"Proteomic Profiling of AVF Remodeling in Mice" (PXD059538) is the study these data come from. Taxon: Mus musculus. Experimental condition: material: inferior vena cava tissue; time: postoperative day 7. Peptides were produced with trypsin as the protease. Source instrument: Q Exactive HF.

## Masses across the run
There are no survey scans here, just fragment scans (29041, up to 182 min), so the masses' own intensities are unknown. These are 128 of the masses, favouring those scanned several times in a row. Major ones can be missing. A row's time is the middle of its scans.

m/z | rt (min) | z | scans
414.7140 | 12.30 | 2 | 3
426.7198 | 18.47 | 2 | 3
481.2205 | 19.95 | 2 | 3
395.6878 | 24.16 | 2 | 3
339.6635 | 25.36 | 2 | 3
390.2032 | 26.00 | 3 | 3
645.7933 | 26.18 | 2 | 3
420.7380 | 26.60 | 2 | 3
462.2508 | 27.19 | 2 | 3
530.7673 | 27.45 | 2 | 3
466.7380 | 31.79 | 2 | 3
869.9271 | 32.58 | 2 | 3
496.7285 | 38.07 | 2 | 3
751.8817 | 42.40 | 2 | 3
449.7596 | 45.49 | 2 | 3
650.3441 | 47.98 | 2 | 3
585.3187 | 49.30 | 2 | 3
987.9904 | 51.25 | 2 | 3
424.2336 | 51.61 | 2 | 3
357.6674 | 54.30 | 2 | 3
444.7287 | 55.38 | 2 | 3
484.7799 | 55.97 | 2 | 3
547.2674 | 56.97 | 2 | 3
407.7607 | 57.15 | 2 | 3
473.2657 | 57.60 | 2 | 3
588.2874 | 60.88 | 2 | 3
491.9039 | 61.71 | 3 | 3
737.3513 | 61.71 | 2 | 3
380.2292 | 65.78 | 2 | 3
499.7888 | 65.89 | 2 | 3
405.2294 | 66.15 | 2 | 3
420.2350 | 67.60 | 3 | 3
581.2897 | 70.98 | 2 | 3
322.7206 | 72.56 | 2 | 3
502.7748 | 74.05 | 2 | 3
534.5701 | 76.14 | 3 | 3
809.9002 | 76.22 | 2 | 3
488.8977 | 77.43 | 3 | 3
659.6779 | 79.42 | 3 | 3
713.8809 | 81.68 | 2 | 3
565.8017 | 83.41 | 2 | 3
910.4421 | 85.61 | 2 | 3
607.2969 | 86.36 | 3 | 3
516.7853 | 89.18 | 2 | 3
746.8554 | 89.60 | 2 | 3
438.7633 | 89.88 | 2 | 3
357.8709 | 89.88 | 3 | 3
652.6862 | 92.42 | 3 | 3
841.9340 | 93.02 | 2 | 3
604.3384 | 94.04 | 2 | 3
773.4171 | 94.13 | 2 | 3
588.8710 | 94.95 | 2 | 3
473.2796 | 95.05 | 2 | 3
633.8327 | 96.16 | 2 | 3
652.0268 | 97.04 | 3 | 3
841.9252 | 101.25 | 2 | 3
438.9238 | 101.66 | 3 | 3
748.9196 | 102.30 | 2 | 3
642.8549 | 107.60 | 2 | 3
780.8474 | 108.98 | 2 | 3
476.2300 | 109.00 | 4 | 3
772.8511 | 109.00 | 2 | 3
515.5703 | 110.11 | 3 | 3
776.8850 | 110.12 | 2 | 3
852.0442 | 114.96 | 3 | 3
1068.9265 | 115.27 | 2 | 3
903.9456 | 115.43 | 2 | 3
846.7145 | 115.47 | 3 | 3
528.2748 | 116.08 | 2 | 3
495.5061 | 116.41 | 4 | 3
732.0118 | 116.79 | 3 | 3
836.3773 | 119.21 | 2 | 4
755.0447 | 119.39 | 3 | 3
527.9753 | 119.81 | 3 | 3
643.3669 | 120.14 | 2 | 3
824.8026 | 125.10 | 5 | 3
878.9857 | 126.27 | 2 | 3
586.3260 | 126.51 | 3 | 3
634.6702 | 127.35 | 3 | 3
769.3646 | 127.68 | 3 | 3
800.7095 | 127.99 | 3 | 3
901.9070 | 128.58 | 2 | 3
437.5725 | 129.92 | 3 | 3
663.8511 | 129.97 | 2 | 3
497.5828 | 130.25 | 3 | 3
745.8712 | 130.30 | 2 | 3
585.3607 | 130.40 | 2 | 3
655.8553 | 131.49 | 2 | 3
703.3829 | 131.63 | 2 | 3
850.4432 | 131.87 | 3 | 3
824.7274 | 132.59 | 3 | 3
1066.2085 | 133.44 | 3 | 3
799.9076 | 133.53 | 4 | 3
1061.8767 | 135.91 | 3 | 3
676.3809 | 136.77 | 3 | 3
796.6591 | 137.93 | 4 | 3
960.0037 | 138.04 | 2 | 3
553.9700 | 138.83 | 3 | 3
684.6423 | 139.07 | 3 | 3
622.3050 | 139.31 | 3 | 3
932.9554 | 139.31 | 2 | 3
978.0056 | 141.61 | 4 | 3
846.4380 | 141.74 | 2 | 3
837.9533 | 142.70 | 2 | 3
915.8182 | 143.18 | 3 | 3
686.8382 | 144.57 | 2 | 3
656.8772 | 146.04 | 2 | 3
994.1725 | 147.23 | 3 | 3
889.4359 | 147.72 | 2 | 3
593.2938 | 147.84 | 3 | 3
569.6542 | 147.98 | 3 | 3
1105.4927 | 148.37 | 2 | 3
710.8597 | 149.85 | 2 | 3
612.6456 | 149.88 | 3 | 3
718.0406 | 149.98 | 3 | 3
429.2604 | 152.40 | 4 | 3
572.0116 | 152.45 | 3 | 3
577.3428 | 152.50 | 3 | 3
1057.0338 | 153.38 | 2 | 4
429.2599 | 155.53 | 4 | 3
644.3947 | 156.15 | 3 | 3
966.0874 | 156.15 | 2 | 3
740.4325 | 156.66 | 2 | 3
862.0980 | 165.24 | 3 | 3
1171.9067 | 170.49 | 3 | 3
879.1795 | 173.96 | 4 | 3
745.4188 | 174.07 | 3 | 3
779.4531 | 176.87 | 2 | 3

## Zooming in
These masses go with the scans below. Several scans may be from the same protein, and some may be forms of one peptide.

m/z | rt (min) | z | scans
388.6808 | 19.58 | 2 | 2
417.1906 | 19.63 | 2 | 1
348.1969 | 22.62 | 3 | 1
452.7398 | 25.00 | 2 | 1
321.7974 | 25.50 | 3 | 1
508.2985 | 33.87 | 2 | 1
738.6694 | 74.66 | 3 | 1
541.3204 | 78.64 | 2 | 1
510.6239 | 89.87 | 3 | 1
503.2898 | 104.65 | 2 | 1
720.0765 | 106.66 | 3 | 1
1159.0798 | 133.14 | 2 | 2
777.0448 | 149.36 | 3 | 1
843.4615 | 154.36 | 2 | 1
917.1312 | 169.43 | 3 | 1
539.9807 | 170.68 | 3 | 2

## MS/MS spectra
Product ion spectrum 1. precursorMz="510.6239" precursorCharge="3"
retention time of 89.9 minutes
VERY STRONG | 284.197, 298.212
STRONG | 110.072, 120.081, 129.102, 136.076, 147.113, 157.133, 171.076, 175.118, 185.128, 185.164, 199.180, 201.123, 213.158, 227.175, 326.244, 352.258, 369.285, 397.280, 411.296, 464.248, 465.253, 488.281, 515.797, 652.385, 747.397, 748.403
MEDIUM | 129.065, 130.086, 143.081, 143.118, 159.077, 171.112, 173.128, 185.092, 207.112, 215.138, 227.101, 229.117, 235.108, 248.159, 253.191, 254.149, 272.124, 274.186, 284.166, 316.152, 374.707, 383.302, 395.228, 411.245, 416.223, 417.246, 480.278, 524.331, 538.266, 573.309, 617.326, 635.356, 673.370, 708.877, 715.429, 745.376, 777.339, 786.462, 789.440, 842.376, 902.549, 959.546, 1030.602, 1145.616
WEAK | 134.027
What it could be:
1) LASLDAGLHQLHVR	0.99
Matched peaks:
175.118,y1
274.186,y2
411.245,y3
524.331,y4
652.385,y5
789.440,y6
395.228,y6++
959.546,y8
480.278,y8++
1030.602,y9
515.797,y9++
1145.616,y10
573.309,y10++
673.370,y12++
708.877,y13++
185.128,b2
635.356,y5-NH3
254.149,b3-H2O
157.133,a2
316.152,int(SLD)
110.072,imm(H)

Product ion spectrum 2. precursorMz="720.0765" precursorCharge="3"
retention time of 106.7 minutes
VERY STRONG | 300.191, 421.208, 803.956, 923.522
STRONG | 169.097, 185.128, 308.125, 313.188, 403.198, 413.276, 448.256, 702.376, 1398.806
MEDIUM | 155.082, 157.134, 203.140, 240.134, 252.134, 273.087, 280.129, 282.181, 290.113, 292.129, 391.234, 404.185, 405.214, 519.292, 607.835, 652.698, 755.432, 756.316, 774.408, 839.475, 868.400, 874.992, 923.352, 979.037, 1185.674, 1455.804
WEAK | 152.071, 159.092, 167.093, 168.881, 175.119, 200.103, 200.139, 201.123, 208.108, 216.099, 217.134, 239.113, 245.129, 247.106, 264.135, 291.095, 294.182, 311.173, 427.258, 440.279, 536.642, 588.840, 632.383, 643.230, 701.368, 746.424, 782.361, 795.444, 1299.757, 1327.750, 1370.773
What it could be:
1) IAQPAAPPARPASALNLAGPFK	0.99
Matched peaks:
294.182,y2
391.234,y3
448.256,y4
519.292,y5
632.383,y6
1185.674,y12
755.432,y15++
803.956,y16++
839.475,y17++
874.992,y18++
923.522,y19++
185.128,b2
313.188,b3
746.424,b8
795.444,y16-NH3++
979.037,y20-NH3++
157.134,a2
240.134,int(PAA)

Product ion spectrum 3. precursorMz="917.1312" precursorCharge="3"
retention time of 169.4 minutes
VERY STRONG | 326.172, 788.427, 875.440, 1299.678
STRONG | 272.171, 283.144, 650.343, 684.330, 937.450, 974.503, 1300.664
What it could be:
1) YFPETWIWDLVPLDVSGDGELAVK	0.60
Matched peaks:
788.427,y8
875.440,y9
974.503,y10
1299.678,y13
650.343,y13++
937.450,b7
283.144,a2
326.172,int(PLD)

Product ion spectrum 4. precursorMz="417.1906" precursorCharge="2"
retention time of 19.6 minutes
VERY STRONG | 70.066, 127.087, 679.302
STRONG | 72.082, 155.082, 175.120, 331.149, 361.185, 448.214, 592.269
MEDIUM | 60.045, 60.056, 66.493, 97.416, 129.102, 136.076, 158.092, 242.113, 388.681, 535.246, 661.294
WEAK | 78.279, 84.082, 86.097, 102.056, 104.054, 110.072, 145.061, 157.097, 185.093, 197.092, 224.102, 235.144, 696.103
What it could be:
1) GPSGSSGER	0.99
Matched peaks:
175.120,y1
361.185,y3
448.214,y4
535.246,y5
592.269,y6
679.302,y7
388.681,y8++
155.082,b2
242.113,b3
158.092,y1-NH3
661.294,y7-H2O
331.149,y7-H2O++
224.102,b3-H2O
127.087,a2
145.061,int(SG)
157.097,int(PS-CO)
185.093,int(PS)
60.045,imm(S)
70.066,imm(P)
102.056,imm(E)

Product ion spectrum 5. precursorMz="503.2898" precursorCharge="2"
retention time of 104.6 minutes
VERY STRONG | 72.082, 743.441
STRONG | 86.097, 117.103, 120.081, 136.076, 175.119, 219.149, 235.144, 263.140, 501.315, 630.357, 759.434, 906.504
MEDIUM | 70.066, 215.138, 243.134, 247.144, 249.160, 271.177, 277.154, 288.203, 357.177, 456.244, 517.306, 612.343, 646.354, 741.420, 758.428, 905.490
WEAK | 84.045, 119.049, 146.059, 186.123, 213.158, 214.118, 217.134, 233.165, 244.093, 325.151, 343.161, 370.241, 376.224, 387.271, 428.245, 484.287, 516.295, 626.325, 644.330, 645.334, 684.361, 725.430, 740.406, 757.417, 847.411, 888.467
What it could be:
1) VYIETPKR	0.99
Matched peaks:
175.119,y1
501.315,y4
630.357,y5
743.441,y6
906.504,y7
263.140,b2
376.224,b3
484.287,y4-NH3
612.343,y5-H2O
725.430,y6-H2O
235.144,a2
215.138,int(IE-CO)
243.134,int(IE)
249.160,int(YI-CO)
277.154,int(YI)
456.244,int(ETPK)
70.066,imm(P)
72.082,imm(V)
84.045,imm(E-H2O)
86.097,imm(L/I)
136.076,imm(Y)

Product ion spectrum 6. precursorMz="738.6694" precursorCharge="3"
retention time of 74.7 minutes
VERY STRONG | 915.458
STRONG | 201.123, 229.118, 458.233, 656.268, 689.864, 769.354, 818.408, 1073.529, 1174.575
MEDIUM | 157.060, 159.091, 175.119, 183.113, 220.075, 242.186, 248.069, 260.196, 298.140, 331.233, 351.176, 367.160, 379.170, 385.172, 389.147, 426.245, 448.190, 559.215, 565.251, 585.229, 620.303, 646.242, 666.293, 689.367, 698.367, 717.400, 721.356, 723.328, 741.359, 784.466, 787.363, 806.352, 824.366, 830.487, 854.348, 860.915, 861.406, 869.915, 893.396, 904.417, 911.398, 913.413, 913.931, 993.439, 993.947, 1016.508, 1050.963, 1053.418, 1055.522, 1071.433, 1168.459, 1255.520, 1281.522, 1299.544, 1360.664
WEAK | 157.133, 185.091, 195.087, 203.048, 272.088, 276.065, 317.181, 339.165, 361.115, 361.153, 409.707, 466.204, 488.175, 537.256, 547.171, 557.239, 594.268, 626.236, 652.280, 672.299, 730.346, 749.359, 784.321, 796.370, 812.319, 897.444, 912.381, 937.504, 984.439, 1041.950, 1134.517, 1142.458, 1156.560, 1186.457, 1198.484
What it could be:
1) LDC[Carbamidomethyl]SPSGHWTGTPPTC[Carbamidomethyl]EAIK	0.99
Matched peaks:
260.196,y2
331.233,y3
620.303,y5
721.356,y6
818.408,y7
409.707,y7++
915.458,y8
458.233,y8++
1016.508,y9
1073.529,y10
1174.575,y11
1360.664,y12
749.359,y13++
869.915,y16++
993.439,y18++
1050.963,y19++
229.118,b2
389.147,b3
854.348,b8
1198.484,b11
1299.544,b12
242.186,y2-H2O
897.444,y8-H2O
1055.522,y10-H2O
1156.560,y11-H2O
769.354,y14-NH3++
860.915,y16-H2O++
861.406,y16-NH3++
904.417,y17-H2O++
984.439,y18-H2O++
1041.950,y19-H2O++
1281.522,b12-H2O
201.123,a2
361.153,a3
185.091,int(SP)
195.087,int(GH)
220.075,int(C[Carbamidomethyl]S-CO)
248.069,int(C[Carbamidomethyl]S)
276.065,int(DC[Carbamidomethyl])
361.115,int(C[Carbamidomethyl]EA)
379.170,int(PSGH)
559.215,int(PTC[Carbamidomethyl]EA)
565.251,int(PSGHW)
585.229,int(PPTC[Carbamidomethyl]E)
656.268,int(PPTC[Carbamidomethyl]EA)
672.299,int(PTC[Carbamidomethyl]EAI)
159.091,imm(W)
993.947,y18++ iso1

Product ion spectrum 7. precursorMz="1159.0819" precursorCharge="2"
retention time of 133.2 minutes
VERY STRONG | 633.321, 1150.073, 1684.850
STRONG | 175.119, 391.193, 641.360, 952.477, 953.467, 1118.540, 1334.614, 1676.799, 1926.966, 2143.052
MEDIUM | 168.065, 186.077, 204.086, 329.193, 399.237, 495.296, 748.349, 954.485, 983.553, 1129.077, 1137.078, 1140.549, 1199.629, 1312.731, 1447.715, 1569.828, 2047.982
What it could be:
1) IRELETQISELQEDLESER	0.99
Matched peaks:
175.119,y1
391.193,y3
633.321,y5
748.349,y6
1118.540,y9
1334.614,y11
1447.715,y12
1676.799,y14
2047.982,y17
399.237,b3
641.360,b5
983.553,b8
1199.629,b10
1312.731,b11
1569.828,b13
1684.850,b14
1926.966,b16
2143.052,b18
495.296,b4-NH3
1150.073,precursor-H2O++

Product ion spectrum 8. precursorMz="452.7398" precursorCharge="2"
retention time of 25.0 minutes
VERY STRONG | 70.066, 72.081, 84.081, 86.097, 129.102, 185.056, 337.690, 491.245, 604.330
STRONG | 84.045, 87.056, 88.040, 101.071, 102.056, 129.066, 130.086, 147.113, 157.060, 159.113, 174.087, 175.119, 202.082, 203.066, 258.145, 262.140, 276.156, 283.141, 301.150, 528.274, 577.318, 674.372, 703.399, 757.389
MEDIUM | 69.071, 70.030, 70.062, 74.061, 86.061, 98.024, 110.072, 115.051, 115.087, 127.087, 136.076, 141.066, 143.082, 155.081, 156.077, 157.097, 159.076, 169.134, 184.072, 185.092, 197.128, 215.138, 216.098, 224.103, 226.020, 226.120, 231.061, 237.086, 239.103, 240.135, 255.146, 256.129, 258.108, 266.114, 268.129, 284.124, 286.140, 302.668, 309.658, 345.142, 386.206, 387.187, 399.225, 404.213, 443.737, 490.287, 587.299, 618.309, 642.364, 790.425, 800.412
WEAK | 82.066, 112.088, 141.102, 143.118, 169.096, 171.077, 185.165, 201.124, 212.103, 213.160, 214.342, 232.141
What it could be:
1) NSVISQEK	0.99
Matched peaks:
147.113,y1
276.156,y2
404.213,y3
491.245,y4
604.330,y5
302.668,y5++
703.399,y6
790.425,y7
202.082,b2
301.150,b3
129.102,y1-H2O
130.086,y1-NH3
258.145,y2-H2O
386.206,y3-H2O
387.187,y3-NH3
587.299,y5-NH3
184.072,b2-H2O
185.056,b2-NH3
283.141,b3-H2O
284.124,b3-NH3
87.056,a1
174.087,a2
443.737,precursor-H2O++
185.165,int(VI-CO)
201.124,int(IS)
213.160,int(VI)
216.098,int(SQ)
258.108,int(QE)
345.142,int(SQE)
72.081,imm(V)
84.045,imm(E-H2O)
84.081,imm(K-NH3)
86.097,imm(L/I)
101.071,imm(Q)
102.056,imm(E)

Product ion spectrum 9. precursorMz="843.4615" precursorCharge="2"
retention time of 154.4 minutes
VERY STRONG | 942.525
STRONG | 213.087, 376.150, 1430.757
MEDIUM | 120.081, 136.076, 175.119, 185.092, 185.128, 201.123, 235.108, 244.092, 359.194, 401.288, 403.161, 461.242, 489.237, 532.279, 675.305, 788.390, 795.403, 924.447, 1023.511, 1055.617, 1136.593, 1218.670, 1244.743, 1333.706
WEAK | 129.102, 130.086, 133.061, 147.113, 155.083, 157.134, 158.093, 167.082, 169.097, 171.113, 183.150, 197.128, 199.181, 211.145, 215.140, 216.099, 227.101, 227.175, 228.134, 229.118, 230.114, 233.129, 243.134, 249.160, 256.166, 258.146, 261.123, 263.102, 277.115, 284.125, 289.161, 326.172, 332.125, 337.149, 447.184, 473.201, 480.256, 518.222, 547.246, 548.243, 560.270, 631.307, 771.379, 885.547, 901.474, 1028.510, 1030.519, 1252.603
What it could be:
1) IAAPDYIPTVEDILR	0.99
Matched peaks:
175.119,y1
401.288,y3
942.525,y8
1055.617,y9
1218.670,y10
1333.706,y11
1430.757,y12
185.128,b2
256.166,b3
631.307,b6
158.093,y1-NH3
157.134,a2
169.097,int(AP)
183.150,int(IP-CO)
185.092,int(PD-CO)
199.181,int(IL-CO)
201.123,int(TV)
211.145,int(IP)
213.087,int(PD)
227.175,int(IL)
229.118,int(VE)
284.125,int(APD)
376.150,int(PDY)
447.184,int(APDY)
489.237,int(PDYI)
136.076,imm(Y)

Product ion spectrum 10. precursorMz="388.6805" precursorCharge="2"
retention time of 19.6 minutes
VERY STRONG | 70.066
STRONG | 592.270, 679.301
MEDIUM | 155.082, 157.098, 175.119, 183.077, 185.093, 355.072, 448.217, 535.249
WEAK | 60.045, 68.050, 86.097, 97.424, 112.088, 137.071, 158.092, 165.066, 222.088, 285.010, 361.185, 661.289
Relative to scan 4, this peptide measures about 57.02 Da lighter. The peaks in common include that scan's y1, y3, y4, y5, y6 and y7. Shifted by that mass: scan 4's b3 to 185.093 (b2 here).
What it could be:
1) PSGSSGER	0.99
Matched peaks:
175.119,y1
361.185,y3
448.217,y4
535.249,y5
592.270,y6
679.301,y7
185.093,b2
158.092,y1-NH3
661.289,y7-H2O
157.098,a2
60.045,imm(S)
70.066,imm(P)
112.088,imm(R-NH3)

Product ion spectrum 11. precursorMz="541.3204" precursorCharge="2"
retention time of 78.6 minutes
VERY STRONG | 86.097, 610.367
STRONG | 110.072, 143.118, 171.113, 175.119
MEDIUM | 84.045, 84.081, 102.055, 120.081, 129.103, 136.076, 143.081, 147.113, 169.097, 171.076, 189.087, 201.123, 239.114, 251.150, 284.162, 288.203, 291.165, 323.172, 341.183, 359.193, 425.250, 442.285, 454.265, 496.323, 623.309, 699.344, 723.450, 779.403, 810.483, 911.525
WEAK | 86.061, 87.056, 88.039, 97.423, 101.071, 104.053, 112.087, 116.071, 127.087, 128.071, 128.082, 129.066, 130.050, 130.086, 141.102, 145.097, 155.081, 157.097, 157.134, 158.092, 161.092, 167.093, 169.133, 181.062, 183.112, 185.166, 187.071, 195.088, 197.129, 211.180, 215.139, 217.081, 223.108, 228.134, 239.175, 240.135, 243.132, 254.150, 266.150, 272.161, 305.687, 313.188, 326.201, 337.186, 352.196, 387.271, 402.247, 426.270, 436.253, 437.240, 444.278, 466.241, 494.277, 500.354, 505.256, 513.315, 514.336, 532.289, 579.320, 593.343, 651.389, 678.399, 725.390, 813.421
What it could be:
1) GITSLPAPAVR	0.99
Matched peaks:
175.119,y1
513.315,y5
610.367,y6
305.687,y6++
723.450,y7
810.483,y8
911.525,y9
171.113,b2
272.161,b3
359.193,b4
158.092,y1-NH3
425.250,y4-NH3
593.343,y6-NH3
254.150,b3-H2O
341.183,b4-H2O
454.265,b5-H2O
143.118,a2
141.102,int(PA-CO)
161.092,int(TS-CO)
169.097,int(PA)
171.076,int(TS-H2O)
183.112,int(SL-H2O)
189.087,int(TS)
197.129,int(IT-H2O)
201.123,int(SL)
215.139,int(IT)
240.135,int(APA)
266.150,int(PAP)
337.186,int(PAPA)
436.253,int(PAPAV)
86.097,imm(L/I)
112.087,imm(R-NH3)

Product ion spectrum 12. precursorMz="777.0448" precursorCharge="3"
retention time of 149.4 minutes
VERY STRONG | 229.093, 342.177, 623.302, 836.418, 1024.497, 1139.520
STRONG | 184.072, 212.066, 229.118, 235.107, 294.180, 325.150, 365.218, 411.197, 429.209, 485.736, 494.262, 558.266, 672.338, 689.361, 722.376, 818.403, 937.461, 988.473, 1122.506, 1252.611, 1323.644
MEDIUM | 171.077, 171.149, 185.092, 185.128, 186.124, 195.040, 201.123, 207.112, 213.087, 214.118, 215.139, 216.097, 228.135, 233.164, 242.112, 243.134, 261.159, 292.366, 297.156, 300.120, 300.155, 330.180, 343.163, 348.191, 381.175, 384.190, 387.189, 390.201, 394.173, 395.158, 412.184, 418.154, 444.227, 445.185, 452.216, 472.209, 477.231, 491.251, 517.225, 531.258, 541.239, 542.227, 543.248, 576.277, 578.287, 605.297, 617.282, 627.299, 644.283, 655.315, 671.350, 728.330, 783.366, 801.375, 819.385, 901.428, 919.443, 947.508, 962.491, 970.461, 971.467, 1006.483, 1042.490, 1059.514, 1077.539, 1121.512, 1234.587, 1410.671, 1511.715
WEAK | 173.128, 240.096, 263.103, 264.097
What it could be:
1) NNLSFIETSALDSTNVEEAFK	0.99
Matched peaks:
294.180,y2
365.218,y3
494.262,y4
623.302,y5
722.376,y6
836.418,y7
937.461,y8
1024.497,y9
1139.520,y10
1252.611,y11
1323.644,y12
1410.671,y13
1511.715,y14
229.093,b2
342.177,b3
429.209,b4
576.277,b5
689.361,b6
818.403,b7
919.443,b8
1006.483,b9
348.191,y3-NH3
477.231,y4-NH3
605.297,y5-H2O
819.385,y7-NH3
1121.512,y10-H2O
1122.506,y10-NH3
1234.587,y11-H2O
212.066,b2-NH3
325.150,b3-NH3
411.197,b4-H2O
412.184,b4-NH3
558.266,b5-H2O
671.350,b6-H2O
672.338,b6-NH3
801.375,b7-NH3
988.473,b9-H2O
1059.514,b10-H2O
173.128,int(LS-CO)
185.128,int(AL)
186.124,int(NV-CO)
201.123,int(LS)
207.112,int(SF-CO)
214.118,int(NV)
215.139,int(IE-CO)
216.097,int(TN)
228.135,int(NL)
229.118,int(LD)
233.164,int(FI-CO)
235.107,int(SF)
243.134,int(IE)
261.159,int(FI)
300.155,int(ALD)
343.163,int(NVE)
387.189,int(SALD)
390.201,int(FIE)
418.154,int(DSTN)
491.251,int(FIET)

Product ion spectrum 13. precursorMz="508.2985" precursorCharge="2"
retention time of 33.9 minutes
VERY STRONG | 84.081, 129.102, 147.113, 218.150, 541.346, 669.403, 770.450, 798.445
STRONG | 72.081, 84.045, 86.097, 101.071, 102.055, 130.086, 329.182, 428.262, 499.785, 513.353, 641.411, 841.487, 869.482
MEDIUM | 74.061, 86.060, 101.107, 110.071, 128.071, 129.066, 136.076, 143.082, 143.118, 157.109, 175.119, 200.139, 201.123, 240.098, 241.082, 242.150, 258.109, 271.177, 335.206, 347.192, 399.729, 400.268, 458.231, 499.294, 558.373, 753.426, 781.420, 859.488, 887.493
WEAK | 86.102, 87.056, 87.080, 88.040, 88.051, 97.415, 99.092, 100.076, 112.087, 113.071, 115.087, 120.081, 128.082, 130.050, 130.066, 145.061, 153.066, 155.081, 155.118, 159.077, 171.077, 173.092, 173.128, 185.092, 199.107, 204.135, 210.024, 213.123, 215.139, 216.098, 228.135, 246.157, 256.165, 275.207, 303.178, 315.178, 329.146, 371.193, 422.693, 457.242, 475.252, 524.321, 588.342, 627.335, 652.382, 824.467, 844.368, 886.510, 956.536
What it could be:
1) RTGILQEAK	0.99
Matched peaks:
147.113,y1
218.150,y2
347.192,y3
475.252,y4
859.488,y8
315.178,b3
428.262,b4
541.346,b5
271.177,b5++
669.403,b6
335.206,b6++
798.445,b7
399.729,b7++
869.482,b8
129.102,y1-H2O
130.086,y1-NH3
200.139,y2-H2O
201.123,y2-NH3
329.182,y3-H2O
457.242,y4-H2O
524.321,b5-NH3
652.382,b6-NH3
781.420,b7-NH3
400.268,a4
513.353,a5
641.411,a6
770.450,a7
841.487,a8
499.294,precursor-H2O++
499.785,precursor-NH3++
159.077,int(TG)
240.098,int(QE-H2O)
242.150,int(LQ)
258.109,int(QE)
329.146,int(QEA)
371.193,int(LQE)
74.061,imm(T)
84.045,imm(E-H2O)
84.081,imm(K-NH3)
86.097,imm(L/I)
101.071,imm(Q)
101.107,imm(K)
102.055,imm(E)
112.087,imm(R-NH3)

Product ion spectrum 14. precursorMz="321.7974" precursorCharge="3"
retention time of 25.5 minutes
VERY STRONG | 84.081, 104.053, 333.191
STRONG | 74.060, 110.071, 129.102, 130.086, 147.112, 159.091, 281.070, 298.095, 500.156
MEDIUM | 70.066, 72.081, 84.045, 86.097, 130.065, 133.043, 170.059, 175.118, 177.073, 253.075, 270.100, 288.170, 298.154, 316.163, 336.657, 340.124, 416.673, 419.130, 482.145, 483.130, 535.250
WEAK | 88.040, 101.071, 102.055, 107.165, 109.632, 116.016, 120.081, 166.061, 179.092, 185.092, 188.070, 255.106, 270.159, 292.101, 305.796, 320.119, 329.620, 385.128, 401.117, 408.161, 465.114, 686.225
What it could be:
1) MC[Carbamidomethyl]HSDWK	0.98
Matched peaks:
147.112,y1
74.060,y1++
333.191,y2
535.250,y4
336.657,y5++
416.673,y6++
129.102,y1-H2O
130.086,y1-NH3
316.163,y2-NH3
408.161,y6-NH3++
270.100,int(C[Carbamidomethyl]H-CO)
298.095,int(C[Carbamidomethyl]H)
340.124,int(HSD)
385.128,int(C[Carbamidomethyl]HS)
500.156,int(C[Carbamidomethyl]HSD)
84.081,imm(K-NH3)
88.040,imm(D)
104.053,imm(M)
110.071,imm(H)
133.043,imm(C(cam))
159.091,imm(W)

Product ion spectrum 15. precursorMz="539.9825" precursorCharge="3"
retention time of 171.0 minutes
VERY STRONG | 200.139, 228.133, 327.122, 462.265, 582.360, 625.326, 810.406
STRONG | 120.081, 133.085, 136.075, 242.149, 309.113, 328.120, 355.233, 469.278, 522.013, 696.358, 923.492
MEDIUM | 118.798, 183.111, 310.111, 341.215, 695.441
What it could be:
1) NIIQLIINAYSSIR	0.99
Matched peaks:
462.265,y4
625.326,y5
696.358,y6
810.406,y7
923.492,y8
228.133,b2
341.215,b3
469.278,b4
582.360,b5
695.441,b6
200.139,a2
242.149,int(IQ)
355.233,int(IIQ)
136.075,imm(Y)

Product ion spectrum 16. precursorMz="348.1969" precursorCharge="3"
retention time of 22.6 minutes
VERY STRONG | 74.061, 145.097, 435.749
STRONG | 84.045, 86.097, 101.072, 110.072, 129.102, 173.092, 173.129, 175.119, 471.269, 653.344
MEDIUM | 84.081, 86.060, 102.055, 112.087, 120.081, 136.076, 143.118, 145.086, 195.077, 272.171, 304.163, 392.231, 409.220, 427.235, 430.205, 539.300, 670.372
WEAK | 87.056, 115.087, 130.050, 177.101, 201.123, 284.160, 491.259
What it could be:
1) TASLNQRPR	0.99
Matched peaks:
175.119,y1
272.171,y2
670.372,y5
392.231,y6++
435.749,y7++
471.269,y8++
173.092,b2
539.300,y4-NH3
653.344,y5-NH3
427.235,y7-NH3++
74.061,a1
145.097,a2
173.129,int(SL-CO)
201.123,int(SL)
84.045,imm(Q-NH3)
86.097,imm(L/I)
87.056,imm(N)
101.072,imm(Q)
112.087,imm(R-NH3)

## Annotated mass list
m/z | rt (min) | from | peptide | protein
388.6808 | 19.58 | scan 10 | PSGSSGER | Col1a1
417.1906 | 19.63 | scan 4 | GPSGSSGER | Col1a1
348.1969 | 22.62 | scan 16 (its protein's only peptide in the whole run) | TASLNQRPR | Abi1 (rests on one peptide)
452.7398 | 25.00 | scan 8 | NSVISQEK | Entpd1
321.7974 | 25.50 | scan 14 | MC[Carbamidomethyl]HSDWK | Col1a1
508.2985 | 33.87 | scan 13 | RTGILQEAK | Synpo2
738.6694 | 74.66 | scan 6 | LDC[Carbamidomethyl]SPSGHWTGTPPTC[Carbamidomethyl]EAIK | Selp
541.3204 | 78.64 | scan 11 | GITSLPAPAVR | Selp
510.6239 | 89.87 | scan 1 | LASLDAGLHQLHVR | Clec11a
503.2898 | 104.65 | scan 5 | VYIETPKR | Pzp
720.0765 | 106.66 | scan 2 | IAQPAAPPARPASALNLAGPFK | Synpo2
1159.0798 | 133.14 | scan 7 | IRELETQISELQEDLESER | Myh9
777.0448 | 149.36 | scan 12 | NNLSFIETSALDSTNVEEAFK | Rab11b
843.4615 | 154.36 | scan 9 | IAAPDYIPTVEDILR | Gnaz
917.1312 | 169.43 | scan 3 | YFPETWIWDLVPLDVSGDGELAVK (uncertain) | Pzp, if the peptide is right
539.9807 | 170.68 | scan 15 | NIIQLIINAYSSIR | Itgb5

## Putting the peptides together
- Scans 2 and 13: 2 peptides of Synaptopodin-2 (Synpo2, Q91YE8). These scans cover residues 672-680 and 801-822 of its 1087 residues.
- Scans 4, 10 and 14: 3 peptides of Collagen alpha-1(I) chain (Col1a1, P11087). These scans cover residues 975-983 and 1253-1259 of its 1453 residues.
- Scans 6 and 11: 2 peptides of P-selectin (Selp, Q01102). These scans cover residues 490-509 and 569-579 of its 768 residues.